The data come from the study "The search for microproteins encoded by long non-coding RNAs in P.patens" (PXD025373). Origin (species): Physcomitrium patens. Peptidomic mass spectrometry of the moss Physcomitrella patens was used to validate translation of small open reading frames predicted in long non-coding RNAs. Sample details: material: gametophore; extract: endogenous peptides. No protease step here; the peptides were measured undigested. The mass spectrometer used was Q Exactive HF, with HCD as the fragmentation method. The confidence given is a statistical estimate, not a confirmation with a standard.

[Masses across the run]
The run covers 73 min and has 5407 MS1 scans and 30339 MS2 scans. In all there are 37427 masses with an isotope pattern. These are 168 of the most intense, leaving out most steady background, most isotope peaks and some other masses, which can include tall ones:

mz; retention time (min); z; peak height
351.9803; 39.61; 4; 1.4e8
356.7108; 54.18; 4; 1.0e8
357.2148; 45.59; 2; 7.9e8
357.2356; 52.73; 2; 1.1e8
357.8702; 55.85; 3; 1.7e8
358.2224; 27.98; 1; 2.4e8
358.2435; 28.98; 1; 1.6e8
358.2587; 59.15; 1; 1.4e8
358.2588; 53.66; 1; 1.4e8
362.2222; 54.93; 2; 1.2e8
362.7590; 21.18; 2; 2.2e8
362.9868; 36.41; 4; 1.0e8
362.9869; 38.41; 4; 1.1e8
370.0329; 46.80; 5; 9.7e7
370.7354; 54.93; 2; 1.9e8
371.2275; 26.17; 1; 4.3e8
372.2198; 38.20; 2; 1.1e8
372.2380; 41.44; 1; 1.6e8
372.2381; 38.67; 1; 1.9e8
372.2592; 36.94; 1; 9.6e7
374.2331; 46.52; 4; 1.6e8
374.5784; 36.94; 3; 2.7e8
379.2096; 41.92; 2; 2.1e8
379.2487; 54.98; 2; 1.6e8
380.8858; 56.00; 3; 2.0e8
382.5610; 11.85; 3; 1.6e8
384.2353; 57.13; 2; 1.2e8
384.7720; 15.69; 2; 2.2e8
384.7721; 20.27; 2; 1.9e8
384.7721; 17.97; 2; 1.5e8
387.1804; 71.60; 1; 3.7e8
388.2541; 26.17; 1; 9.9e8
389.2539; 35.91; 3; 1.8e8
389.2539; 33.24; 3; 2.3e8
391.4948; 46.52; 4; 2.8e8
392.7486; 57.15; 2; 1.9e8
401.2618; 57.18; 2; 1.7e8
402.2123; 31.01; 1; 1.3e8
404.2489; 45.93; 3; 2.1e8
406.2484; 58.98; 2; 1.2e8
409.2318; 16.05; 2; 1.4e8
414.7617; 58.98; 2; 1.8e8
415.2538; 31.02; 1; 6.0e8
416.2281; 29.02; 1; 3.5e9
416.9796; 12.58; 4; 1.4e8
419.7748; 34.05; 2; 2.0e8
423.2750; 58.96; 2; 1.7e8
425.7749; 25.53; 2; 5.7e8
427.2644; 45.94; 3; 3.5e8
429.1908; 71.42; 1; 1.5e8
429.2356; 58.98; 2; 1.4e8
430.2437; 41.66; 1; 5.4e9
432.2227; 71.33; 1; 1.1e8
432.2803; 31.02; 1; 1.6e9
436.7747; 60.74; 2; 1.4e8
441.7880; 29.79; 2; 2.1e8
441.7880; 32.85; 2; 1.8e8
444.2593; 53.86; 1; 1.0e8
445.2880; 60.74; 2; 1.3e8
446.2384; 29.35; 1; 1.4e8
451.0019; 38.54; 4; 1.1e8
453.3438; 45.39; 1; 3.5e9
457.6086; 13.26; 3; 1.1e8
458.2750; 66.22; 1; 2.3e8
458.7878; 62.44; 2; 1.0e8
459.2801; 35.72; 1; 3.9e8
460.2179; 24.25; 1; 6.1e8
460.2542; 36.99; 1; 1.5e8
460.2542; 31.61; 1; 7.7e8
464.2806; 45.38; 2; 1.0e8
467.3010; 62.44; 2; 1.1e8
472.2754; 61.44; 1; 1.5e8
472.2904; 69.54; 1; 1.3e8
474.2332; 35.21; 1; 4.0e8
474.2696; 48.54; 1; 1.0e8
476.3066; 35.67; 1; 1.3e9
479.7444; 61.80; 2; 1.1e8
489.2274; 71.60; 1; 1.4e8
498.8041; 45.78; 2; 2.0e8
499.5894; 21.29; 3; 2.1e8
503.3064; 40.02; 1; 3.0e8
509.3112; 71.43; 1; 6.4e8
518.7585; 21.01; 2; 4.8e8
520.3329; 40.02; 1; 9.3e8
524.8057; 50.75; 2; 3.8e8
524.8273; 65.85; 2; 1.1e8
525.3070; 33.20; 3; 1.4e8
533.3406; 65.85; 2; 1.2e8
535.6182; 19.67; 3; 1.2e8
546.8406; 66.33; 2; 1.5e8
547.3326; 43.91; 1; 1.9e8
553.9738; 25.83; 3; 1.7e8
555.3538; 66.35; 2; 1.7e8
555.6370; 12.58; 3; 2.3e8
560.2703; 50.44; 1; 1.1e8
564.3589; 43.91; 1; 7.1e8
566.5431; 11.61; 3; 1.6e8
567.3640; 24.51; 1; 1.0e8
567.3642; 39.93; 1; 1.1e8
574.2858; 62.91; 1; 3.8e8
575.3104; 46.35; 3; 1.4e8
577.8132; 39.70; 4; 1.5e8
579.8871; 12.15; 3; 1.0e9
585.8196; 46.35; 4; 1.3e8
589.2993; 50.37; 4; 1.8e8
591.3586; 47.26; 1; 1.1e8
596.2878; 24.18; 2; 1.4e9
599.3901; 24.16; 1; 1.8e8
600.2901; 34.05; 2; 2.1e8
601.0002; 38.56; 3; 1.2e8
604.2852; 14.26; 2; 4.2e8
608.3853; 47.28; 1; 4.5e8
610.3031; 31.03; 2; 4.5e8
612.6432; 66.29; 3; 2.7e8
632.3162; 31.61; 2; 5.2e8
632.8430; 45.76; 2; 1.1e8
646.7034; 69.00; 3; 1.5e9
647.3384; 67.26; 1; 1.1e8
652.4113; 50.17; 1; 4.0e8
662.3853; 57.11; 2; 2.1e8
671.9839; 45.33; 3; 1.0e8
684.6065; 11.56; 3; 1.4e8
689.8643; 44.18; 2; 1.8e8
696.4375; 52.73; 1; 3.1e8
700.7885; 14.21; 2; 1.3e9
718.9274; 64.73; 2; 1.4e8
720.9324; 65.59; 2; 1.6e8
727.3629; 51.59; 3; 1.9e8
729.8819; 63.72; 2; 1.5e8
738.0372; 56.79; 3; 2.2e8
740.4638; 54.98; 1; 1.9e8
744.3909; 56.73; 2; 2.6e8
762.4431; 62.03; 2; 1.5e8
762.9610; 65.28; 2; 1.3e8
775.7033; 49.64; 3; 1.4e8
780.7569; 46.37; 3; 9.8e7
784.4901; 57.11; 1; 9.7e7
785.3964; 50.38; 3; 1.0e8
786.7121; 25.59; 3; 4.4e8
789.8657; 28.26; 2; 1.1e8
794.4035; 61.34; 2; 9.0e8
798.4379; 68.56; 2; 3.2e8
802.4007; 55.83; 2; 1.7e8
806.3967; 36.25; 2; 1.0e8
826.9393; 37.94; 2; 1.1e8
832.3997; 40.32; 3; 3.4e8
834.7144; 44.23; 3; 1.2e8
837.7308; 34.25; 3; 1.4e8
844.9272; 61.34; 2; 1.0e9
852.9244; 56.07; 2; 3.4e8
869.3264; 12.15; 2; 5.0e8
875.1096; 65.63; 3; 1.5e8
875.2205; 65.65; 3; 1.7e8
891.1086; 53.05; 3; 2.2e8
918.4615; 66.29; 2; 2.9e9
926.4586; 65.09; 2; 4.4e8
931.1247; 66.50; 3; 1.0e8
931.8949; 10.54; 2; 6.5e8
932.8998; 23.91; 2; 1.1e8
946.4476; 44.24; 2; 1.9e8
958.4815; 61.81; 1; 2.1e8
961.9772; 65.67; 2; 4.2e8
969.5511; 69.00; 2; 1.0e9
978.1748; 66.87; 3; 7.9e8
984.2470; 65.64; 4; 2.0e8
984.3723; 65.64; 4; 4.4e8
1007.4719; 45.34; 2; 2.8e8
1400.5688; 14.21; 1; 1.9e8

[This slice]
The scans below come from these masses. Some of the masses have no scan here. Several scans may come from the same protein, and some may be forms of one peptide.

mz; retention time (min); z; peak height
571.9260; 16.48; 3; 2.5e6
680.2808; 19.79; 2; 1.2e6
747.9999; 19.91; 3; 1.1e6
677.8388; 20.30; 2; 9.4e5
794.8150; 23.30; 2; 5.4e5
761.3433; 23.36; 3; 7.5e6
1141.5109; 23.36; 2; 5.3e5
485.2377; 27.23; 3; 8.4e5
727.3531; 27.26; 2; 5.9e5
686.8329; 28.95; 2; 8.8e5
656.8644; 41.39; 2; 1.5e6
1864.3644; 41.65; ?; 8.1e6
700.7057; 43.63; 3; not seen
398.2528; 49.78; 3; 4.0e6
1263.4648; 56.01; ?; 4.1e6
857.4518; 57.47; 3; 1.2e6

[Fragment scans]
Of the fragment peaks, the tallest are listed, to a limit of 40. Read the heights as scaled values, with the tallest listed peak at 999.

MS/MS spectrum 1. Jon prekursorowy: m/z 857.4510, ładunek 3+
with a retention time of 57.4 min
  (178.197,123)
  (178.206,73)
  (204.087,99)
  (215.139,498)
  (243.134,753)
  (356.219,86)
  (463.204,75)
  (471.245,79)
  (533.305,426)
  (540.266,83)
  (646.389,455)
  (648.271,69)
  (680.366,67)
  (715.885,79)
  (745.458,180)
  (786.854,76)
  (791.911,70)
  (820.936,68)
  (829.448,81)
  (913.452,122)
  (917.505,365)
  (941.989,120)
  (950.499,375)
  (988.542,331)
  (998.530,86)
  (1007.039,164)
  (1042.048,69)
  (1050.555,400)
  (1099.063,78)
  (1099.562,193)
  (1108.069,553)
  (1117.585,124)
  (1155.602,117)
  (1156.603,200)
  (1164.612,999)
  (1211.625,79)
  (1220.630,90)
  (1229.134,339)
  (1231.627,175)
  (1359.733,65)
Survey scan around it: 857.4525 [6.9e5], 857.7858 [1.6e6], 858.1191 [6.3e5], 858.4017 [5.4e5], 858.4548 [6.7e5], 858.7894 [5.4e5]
Interpreted peaks:
533.305	y5+
646.389	y6+ +I
745.458	y7+ +V
917.505	y9+ +GD
988.542	y10+ +A
1117.585	y11+ +E
1231.627	y12+ +N
1359.733	y13+ +K
680.366	y13++
715.885	y14++ +A
829.448	y16++ +NL
950.499	y18++ +NQ
1007.039	y19++ +L
1050.555	y20++ +S
1108.069	y21++ +D
1164.612	y22++ +L
1229.134	y23++ +E
243.134	b2+ +IE
356.219	b3+ +L
471.245	b4+ +D
1211.625	b11+
791.911	b14++ +KNE
820.936	y16-NH3++
941.989	y18-NH3++
998.530	y19-NH3++
1042.048	y20-NH3++
1099.063	y21-H2O++
1155.602	y22-H2O++
1220.630	y23-NH3++
540.266	b5-H2O+
215.139	a2+
1099.562	y21-H2O++ M+1
Call: IELDSLNQNLAKNEAGDVIGTRIS 99%

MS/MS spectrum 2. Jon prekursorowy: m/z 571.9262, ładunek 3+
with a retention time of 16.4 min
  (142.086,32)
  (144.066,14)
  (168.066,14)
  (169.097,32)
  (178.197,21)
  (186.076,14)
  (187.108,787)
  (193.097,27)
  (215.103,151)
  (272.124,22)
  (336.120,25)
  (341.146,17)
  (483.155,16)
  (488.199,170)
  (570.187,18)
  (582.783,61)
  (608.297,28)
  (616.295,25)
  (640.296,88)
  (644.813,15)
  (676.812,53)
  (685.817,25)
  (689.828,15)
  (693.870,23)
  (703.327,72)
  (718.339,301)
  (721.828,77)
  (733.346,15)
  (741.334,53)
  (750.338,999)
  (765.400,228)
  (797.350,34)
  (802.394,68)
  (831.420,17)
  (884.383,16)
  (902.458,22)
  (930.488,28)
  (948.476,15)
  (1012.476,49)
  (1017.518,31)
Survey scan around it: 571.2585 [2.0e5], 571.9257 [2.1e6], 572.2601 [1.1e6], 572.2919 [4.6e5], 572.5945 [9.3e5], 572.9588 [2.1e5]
Interpreted peaks:
488.199	y5+
616.295	y6+ +K
703.327	y7+ +S
802.394	y8+ +V
930.488	y9+ +K
1017.518	y10+ +S
582.783	y11++ +M(ox)
640.296	y12++ +D
721.828	y13++ +Y
750.338	y14++ +G
215.103	b2+ +DV
272.124	b3+ +G
608.297	y12-CH4SO++
689.828	y13-CH4SO++
718.339	y14-CH4SO++
741.334	y14-H2O++
187.108	a2+
169.097	internal PA
336.120	internal GYD
341.146	internal PAGD
483.155	internal GYDM(ox)
Call: DVGYDM(ox)SKVSKPAGDE 99%

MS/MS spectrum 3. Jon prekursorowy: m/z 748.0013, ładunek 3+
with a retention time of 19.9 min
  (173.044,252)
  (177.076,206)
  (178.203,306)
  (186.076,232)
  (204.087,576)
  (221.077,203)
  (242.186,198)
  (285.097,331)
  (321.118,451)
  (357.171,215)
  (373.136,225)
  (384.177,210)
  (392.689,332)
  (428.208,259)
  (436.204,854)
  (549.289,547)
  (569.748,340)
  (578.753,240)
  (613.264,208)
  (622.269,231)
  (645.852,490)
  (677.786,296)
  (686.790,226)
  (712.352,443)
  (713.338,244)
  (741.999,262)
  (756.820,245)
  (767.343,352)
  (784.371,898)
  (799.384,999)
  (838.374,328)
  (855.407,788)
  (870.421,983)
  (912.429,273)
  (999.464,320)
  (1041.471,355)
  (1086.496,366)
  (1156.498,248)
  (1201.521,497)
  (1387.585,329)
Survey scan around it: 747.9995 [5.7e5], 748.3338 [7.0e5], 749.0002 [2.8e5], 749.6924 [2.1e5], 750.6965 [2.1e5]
Interpreted peaks:
221.077	y2+ +SD
436.204	y4+ +KS
549.289	y5+ +L
712.352	y6+ +Y
799.384	y7+ +S
870.421	y8+ +A
999.464	y9+ +E
1086.496	y10+ +S
1201.521	y11+ +D
1387.585	y13+ +GE
713.338	b7+
357.171	b7++
784.371	b8+ +A
392.689	b8++
855.407	b9+ +A
428.208	b9++
912.429	b10+ +G
1041.471	b11+ +E
1156.498	b12+ +D
578.753	b12++
622.269	b13++ +S
686.790	b14++ +E
767.343	b8-NH3+
384.177	b8-NH3++
838.374	b9-NH3+
569.748	b12-H2O++
613.264	b13-H2O++
677.786	b14-H2O++
756.820	b16-H2O++
741.999	parent-H2O+++
242.186	internal LK
373.136	internal AGED
Call: QAREGNGAAGEDSEASYLKSSD 99%

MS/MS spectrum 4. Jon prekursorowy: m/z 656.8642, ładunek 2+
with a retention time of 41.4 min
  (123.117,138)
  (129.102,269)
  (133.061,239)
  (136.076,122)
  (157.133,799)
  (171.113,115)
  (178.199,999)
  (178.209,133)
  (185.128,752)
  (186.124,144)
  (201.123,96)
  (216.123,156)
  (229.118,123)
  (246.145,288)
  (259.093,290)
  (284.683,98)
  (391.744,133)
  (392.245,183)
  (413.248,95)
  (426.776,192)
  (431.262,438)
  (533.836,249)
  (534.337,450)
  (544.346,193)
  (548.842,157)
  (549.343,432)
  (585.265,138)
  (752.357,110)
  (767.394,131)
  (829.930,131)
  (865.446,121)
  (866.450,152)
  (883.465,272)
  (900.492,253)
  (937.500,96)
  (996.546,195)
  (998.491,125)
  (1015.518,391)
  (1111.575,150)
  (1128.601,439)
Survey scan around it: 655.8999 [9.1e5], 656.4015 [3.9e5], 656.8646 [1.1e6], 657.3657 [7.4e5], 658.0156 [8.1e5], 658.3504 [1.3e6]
Interpreted peaks:
133.061	y1+ +N
246.145	y2+ +L
431.262	y4+ +GK
544.346	y5+ +L
900.492	y8+ +NQN
1015.518	y9+ +D
1128.601	y10+ +L
185.128	b2+ +AI
229.118	y2-NH3+
413.248	y4-H2O+
883.465	y8-NH3+
998.491	y9-NH3+
1111.575	y10-NH3+
752.357	b7-NH3+
865.446	b8-NH3+
157.133	a2+
171.113	internal LG
186.124	internal GK
Call: AILDNQNLGKLN 99%

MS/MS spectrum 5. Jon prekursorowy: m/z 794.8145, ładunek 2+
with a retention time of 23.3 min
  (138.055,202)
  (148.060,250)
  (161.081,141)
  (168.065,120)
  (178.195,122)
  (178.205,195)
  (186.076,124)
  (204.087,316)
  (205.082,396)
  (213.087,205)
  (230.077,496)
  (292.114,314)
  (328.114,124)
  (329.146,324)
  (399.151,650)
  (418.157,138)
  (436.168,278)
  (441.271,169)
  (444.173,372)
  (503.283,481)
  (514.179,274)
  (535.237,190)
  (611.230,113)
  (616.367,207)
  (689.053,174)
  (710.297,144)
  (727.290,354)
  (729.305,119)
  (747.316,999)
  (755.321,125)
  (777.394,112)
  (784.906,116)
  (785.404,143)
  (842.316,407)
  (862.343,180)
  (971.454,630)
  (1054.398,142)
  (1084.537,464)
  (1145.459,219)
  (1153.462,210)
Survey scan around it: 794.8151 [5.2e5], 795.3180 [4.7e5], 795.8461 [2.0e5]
Interpreted peaks:
148.060	y1+ +E
205.082	y2+ +G
292.114	y3+ +S
436.168	y5+ +GS
535.237	y6+ +V
747.316	y8+ +PD
862.343	y9+ +D
1145.459	y12+ +PDA
230.077	b2+ +ND
329.146	b3+ +V
444.173	b4+ +D
727.290	b7+ +PDA
842.316	b8+ +D
1054.398	b10+ +PD
1153.462	b11+ +V
418.157	y5-H2O+
729.305	y8-H2O+
213.087	internal DP
328.114	internal DPD
399.151	internal DPDA
611.230	internal PDADPD
Call: NDVDPDADPDVGSSGE 99%

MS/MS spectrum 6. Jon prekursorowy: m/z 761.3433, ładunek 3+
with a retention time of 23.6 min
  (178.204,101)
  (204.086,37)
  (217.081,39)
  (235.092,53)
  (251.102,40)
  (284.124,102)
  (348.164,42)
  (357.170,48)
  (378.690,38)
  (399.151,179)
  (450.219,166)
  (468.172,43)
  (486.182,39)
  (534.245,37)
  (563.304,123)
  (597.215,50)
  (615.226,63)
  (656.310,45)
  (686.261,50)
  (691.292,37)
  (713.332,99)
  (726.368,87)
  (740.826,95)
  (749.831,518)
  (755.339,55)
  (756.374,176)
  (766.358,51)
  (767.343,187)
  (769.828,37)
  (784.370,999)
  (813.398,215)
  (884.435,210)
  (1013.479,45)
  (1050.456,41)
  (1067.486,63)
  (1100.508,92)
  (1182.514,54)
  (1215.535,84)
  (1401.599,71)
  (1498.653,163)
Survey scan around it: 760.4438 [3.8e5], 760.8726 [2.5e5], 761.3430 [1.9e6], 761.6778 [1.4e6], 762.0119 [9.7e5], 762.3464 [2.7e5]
Interpreted peaks:
235.092	y2+ +SE
450.219	y4+ +KS
563.304	y5+ +L
726.368	y6+ +Y
813.398	y7+ +S
884.435	y8+ +A
1013.479	y9+ +E
1100.508	y10+ +S
1215.535	y11+ +D
1401.599	y13+ +GE
1498.653	y14+ +P
749.831	y14++
656.310	b6+
713.332	b7+ +G
357.170	b7++
784.370	b8+ +A
1067.486	b11+ +PGE
534.245	b11++
1182.514	b12+ +D
217.081	y2-H2O+
740.826	y14-H2O++
348.164	b7-H2O++
766.358	b8-H2O+
767.343	b8-NH3+
1050.456	b11-NH3+
769.828	b16-H2O++
756.374	a8+
755.339	parent-H2O+++
251.102	internal SY
284.124	internal PGE
399.151	internal PGED
486.182	internal PGEDS
615.226	internal PGEDSE
Call: QAREGNGAPGEDSEASYLKSSE 99%

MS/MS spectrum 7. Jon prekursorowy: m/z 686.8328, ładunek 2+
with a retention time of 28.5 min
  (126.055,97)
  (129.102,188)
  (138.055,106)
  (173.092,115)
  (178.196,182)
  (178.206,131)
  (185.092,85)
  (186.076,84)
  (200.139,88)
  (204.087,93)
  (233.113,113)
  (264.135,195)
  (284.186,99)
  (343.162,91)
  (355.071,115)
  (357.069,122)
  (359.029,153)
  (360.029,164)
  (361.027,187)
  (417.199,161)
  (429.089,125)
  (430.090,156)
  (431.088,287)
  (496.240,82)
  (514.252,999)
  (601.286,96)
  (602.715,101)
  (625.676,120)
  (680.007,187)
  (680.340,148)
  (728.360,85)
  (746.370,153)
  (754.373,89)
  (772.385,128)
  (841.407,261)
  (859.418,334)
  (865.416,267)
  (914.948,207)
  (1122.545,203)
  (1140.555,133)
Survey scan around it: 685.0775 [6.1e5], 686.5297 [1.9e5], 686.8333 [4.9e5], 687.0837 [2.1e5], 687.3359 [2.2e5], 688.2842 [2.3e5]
Interpreted peaks:
233.113	y2+ +VD
417.199	y4+ +PS
514.252	y5+ +P
601.286	y6+ +S
772.385	b7+
859.418	b8+ +S
1140.555	b11+ +PPS
496.240	y5-H2O+
754.373	b7-H2O+
841.407	b8-H2O+
1122.545	b11-H2O+
Call: (ac)-ADTNKTVSPPSVD 90%

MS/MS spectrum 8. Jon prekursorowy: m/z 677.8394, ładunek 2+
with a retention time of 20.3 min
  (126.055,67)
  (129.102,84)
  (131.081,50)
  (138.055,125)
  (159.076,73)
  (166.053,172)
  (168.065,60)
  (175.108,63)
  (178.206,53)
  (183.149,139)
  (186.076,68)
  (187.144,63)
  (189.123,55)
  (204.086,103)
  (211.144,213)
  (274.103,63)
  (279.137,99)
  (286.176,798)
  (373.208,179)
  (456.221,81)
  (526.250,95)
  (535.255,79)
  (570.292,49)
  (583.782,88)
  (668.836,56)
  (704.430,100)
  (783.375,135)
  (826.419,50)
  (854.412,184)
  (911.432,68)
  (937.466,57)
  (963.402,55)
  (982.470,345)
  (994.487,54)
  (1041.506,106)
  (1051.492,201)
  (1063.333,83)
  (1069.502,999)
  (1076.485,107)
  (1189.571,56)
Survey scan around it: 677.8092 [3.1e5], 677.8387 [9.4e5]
Interpreted peaks:
189.123	y2+ +LG
286.176	y3+ +P
373.208	y4+ +S
783.375	b7+
854.412	b8+ +A
911.432	b9+ +G
456.221	b9++
982.470	b10+ +A
1069.502	b11+ +S
535.255	b11++
583.782	b12++ +P
1051.492	b11-H2O+
526.250	b11-H2O++
826.419	a8+
1041.506	a11+
668.836	parent-H2O++
131.081	internal AS-CO
159.076	internal AS
183.149	internal PL-CO
211.144	internal PL
Call: TRNEGPQAGASPLG 90%

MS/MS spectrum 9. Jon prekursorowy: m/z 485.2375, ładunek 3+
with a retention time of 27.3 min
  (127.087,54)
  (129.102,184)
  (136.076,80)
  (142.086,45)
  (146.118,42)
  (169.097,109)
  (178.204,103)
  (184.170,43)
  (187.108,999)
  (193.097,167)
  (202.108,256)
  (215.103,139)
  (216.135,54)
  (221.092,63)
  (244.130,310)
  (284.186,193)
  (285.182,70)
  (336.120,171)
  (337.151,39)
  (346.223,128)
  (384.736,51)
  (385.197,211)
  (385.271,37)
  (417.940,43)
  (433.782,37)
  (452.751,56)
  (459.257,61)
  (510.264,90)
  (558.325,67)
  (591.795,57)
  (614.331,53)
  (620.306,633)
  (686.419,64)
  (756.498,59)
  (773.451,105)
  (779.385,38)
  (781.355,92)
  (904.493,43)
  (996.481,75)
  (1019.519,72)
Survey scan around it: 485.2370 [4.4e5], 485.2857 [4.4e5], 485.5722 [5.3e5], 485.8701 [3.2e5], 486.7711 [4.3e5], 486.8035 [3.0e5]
Relative to scan 2, the neutral mass is about 260.07 Da lighter. Recurring here: that scan's b2+. Shifted by that mass, divided by the ion's charge: that scan's y11++ to 452.751 (y9++ here), y12++ to 510.264 (y10++ here), y13++ to 591.795 (y11++ here), y14++ to 620.306 (y12++ here).
Interpreted peaks:
244.130	y3+ +PAG
459.257	y5+ +SK
558.325	y6+ +V
686.419	y7+ +K
773.451	y8+ +S
904.493	y9+ +M
452.751	y9++
1019.519	y10+ +D
510.264	y10++
591.795	y11++ +Y
620.306	y12++ +G
215.103	b2+ +DV
187.108	a2+
169.097	internal PA
193.097	internal GY-CO
216.135	internal SK
221.092	internal GY
336.120	internal GYD
136.076	imm Y
Call: DVGYDMSKVSKPAG 99%

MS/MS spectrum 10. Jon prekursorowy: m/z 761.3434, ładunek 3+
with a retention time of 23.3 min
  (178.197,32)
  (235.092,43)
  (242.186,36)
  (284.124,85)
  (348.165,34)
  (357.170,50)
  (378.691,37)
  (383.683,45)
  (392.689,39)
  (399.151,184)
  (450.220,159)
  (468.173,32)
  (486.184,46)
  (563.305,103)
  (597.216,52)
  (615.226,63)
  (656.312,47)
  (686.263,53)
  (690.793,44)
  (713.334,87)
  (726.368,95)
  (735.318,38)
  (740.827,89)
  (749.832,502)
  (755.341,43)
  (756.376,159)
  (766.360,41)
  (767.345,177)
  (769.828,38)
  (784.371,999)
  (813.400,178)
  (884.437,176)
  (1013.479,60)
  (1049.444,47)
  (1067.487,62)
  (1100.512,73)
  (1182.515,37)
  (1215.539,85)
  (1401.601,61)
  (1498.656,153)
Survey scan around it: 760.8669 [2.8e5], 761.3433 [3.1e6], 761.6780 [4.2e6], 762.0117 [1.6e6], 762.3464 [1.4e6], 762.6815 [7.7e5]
Same precursor as scan 6 and at about the same time. Recurring here: scan 6's y7+, y8+, y9+, y10+, y11+, y13+, y14+ and y14++.
Interpreted peaks:
235.092	y2+ +SE
450.220	y4+ +KS
563.305	y5+ +L
726.368	y6+ +Y
813.400	y7+ +S
884.437	y8+ +A
1013.479	y9+ +E
1100.512	y10+ +S
1215.539	y11+ +D
1401.601	y13+ +GE
1498.656	y14+ +P
749.832	y14++
656.312	b6+
713.334	b7+ +G
357.170	b7++
784.371	b8+ +A
392.689	b8++
1067.487	b11+ +PGE
1182.515	b12+ +D
735.318	b15++ +SEA
740.827	y14-H2O++
348.165	b7-H2O++
766.360	b8-H2O+
767.345	b8-NH3+
383.683	b8-H2O++
690.793	b14-H2O++
769.828	b16-H2O++
756.376	a8+
755.341	parent-H2O+++
242.186	internal LK
284.124	internal PGE
399.151	internal PGED
486.184	internal PGEDS
615.226	internal PGEDSE
Call: QAREGNGAPGEDSEASYLKSSE 99%

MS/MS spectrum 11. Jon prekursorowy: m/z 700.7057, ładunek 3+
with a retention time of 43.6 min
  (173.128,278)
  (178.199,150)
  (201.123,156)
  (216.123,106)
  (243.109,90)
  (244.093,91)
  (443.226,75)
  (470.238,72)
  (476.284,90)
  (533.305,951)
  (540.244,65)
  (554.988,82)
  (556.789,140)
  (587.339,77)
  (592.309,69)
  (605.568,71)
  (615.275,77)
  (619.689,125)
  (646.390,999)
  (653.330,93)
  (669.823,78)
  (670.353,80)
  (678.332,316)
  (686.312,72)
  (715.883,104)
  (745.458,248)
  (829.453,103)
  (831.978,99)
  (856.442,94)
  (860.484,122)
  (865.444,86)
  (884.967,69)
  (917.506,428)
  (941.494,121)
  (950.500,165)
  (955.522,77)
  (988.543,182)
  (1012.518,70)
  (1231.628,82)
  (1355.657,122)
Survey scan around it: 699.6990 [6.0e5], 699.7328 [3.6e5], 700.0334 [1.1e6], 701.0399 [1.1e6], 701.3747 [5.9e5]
Against scan 1, this peptide measures about 470.24 Da lighter. The peaks in common include scan 1's y6+, y7+, y9+, y10+, y12+, y14++, y16++ and y18++. Moved by the same mass, divided by the ion's charge: scan 1's b14++ to 556.789 (b10++ here).
Interpreted peaks:
476.284	y4+
533.305	y5+ +G
646.390	y6+ +I
745.458	y7+ +V
860.484	y8+ +D
917.506	y9+ +G
988.543	y10+ +A
1231.628	y12+ +NE
715.883	y14++ +AK
829.453	y16++ +NL
950.500	y18++ +NQ
201.123	b2+ +SL
443.226	b4+ +NQ
670.353	b6+ +NL
556.789	b10++
592.309	b11++ +A
1355.657	b13+ +GD
678.332	b13++
941.494	b18++
884.967	y17-NH3++
540.244	b5-NH3+
653.330	b6-NH3+
669.823	b13-NH3++
173.128	a2+
243.109	internal NQ
244.093	internal NE
470.238	internal LNQN
Call: SLNQNLAKNEAGDVIGTRIS 99%

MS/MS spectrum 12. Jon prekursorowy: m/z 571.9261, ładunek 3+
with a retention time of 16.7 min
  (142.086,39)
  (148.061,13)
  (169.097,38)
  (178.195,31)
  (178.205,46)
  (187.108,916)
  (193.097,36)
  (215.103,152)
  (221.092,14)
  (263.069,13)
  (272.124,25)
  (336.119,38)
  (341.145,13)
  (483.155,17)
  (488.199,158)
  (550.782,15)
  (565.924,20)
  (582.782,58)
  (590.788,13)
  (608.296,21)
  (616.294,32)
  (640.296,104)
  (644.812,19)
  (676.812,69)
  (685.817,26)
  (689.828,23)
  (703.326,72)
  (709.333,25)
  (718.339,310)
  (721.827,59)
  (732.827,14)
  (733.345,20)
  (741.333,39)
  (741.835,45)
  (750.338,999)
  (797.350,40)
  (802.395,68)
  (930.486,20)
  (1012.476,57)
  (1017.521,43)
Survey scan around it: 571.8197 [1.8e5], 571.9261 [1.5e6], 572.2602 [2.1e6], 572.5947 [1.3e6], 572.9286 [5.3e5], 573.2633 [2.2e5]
Same precursor as scan 2 and at about the same time. The peaks in common include that scan's y7+, y8+, y9+, y10+, y11++, y12++, y13++ and y14++.
Interpreted peaks:
148.061	y1+ +E
488.199	y5+
616.294	y6+ +K
703.326	y7+ +S
802.395	y8+ +V
930.486	y9+ +K
1017.521	y10+ +S
582.782	y11++ +M(ox)
640.296	y12++ +D
721.827	y13++ +Y
750.338	y14++ +G
215.103	b2+ +DV
272.124	b3+ +G
550.782	y11-CH4SO++
608.296	y12-CH4SO++
689.828	y13-CH4SO++
718.339	y14-CH4SO++
741.333	y14-H2O++
187.108	a2+
565.924	parent-H2O+++
169.097	internal PA
193.097	internal GY-CO
221.092	internal GY
263.069	internal DM(ox)
336.119	internal GYD
341.145	internal PAGD
483.155	internal GYDM(ox)
741.835	y14-H2O++ M+1
Call: DVGYDM(ox)SKVSKPAGDE 99%

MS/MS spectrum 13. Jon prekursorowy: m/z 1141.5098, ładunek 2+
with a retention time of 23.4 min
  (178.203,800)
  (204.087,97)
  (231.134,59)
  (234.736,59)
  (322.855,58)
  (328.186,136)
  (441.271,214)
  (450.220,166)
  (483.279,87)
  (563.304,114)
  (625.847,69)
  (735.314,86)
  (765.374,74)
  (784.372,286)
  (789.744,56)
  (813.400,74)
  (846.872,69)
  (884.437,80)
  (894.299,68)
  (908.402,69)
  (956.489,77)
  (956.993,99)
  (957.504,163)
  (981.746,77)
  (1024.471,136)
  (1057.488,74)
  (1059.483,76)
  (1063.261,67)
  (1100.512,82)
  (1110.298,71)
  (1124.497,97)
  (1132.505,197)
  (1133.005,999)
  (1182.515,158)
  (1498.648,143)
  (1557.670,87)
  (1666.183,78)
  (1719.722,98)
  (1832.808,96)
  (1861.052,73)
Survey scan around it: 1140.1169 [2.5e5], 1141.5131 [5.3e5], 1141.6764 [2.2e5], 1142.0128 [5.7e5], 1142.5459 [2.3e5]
The same neutral mass as scan 6, at another charge and at about the same time. Shared peaks include that scan's b8+, b12+, y4+, y5+, y7+, y8+, y10+ and y14+.
Interpreted peaks:
450.220	y4+
563.304	y5+ +L
813.400	y7+ +SY
884.437	y8+ +A
1100.512	y10+ +SE
1498.648	y14+
784.372	b8+
1182.515	b12+
735.314	b15++ +SEA
1719.722	b17+ +SY
1832.808	b18+ +L
1024.471	b20++ +KS
908.402	b18-NH3++
1059.483	b21-NH3++
1132.505	parent-H2O++
1133.005	parent-NH3++
Call: QAREGNGAPGEDSEASYLKSSE 90%

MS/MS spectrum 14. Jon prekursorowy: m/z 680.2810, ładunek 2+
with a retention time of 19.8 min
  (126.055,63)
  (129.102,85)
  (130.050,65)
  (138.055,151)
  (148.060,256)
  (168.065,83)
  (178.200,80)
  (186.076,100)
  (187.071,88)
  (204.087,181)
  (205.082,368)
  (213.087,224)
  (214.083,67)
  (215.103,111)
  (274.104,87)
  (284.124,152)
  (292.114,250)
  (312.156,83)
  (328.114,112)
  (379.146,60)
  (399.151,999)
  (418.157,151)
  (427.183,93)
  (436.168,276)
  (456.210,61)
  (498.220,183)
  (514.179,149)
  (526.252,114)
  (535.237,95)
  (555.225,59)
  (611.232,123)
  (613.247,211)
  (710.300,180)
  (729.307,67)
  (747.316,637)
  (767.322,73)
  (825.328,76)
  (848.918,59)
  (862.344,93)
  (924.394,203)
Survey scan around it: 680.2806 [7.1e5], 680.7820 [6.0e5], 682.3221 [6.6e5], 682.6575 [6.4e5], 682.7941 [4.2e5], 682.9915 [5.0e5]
Relative to scan 5, this peptide measures about 229.07 Da lighter. Recurring here: scan 5's y1+, y2+, y3+, y5+, y6+, y8+ and y9+. Shifted by that mass: that scan's b4+ to 215.103 (b2+ here), b7+ to 498.220 (b5+ here), b8+ to 613.247 (b6+ here), b10+ to 825.328 (b8+ here), b11+ to 924.394 (b9+ here).
Interpreted peaks:
148.060	y1+ +E
205.082	y2+ +G
292.114	y3+ +S
379.146	y4+ +S
436.168	y5+ +G
535.237	y6+ +V
747.316	y8+ +PD
862.344	y9+ +D
215.103	b2+ +VD
312.156	b3+ +P
427.183	b4+ +D
498.220	b5+ +A
613.247	b6+ +D
710.300	b7+ +P
825.328	b8+ +D
924.394	b9+ +V
130.050	y1-H2O+
187.071	y2-H2O+
274.104	y3-H2O+
418.157	y5-H2O+
729.307	y8-H2O+
213.087	internal DP
284.124	internal PDA
328.114	internal DPD
399.151	internal DPDA
456.210	internal PDVGS
611.232	internal PDADPD
Call: VDPDADPDVGSSGE 99%

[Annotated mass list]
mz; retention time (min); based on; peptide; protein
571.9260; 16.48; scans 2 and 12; DVGYDM(ox)SKVSKPAGDE; Uncharacterized protein (A9U2E8)
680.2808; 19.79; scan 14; VDPDADPDVGSSGE; SRK2A
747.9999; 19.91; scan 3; QAREGNGAAGEDSEASYLKSSD; a variant or close relative of SS18 N-terminal domain-containing protein (A0A2K1KTE0)
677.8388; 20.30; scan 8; TRNEGPQAGASPLG; SS18 N-terminal domain-containing protein (A0A2K1KTE0)
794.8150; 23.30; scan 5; NDVDPDADPDVGSSGE; SRK2A
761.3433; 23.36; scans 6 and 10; QAREGNGAPGEDSEASYLKSSE; SS18 N-terminal domain-containing protein (A0A2K1KTE0)
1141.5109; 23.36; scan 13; QAREGNGAPGEDSEASYLKSSE; SS18 N-terminal domain-containing protein (A0A2K1KTE0)
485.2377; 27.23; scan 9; DVGYDMSKVSKPAG; Uncharacterized protein (A9U2E8)
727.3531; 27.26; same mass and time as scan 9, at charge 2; DVGYDMSKVSKPAG; Uncharacterized protein (A9U2E8)
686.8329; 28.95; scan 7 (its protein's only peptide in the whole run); (ac)-ADTNKTVSPPSVD; Uncharacterized protein (A9TQC3) (rests on one peptide)
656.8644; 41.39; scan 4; AILDNQNLGKLN; SS18 N-terminal domain-containing protein (A0A2K1KTE0)
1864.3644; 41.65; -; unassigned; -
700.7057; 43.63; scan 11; SLNQNLAKNEAGDVIGTRIS; Chlorophyll a-b binding protein, chloroplastic (A9T2F8)
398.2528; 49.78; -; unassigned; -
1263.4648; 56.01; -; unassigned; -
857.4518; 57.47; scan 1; IELDSLNQNLAKNEAGDVIGTRIS; Chlorophyll a-b binding protein, chloroplastic (A9T2F8)

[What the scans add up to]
- Scans 1 and 11: 2 peptides of Chlorophyll a-b binding protein, chloroplastic (LOC112289669, A9T2F8). These scans cover residues 98-121 of its 296 residues.
- Scans 2, 9 and 12: 2 peptides of Uncharacterized protein (PHYPA_012035, A9U2E8). These scans cover residues 119-134 of its 134 residues.
- Scans 3, 4, 6, 8, 10 and 13: 4 peptides of SS18 N-terminal domain-containing protein (LOC112280091, A0A2K1KTE0) or of its close relatives.
- Scans 5 and 14: 2 peptides of Serine/threonine-protein kinase SRK2A (SRK2A, A9TF79). These scans cover residues 329-344 of its 349 residues.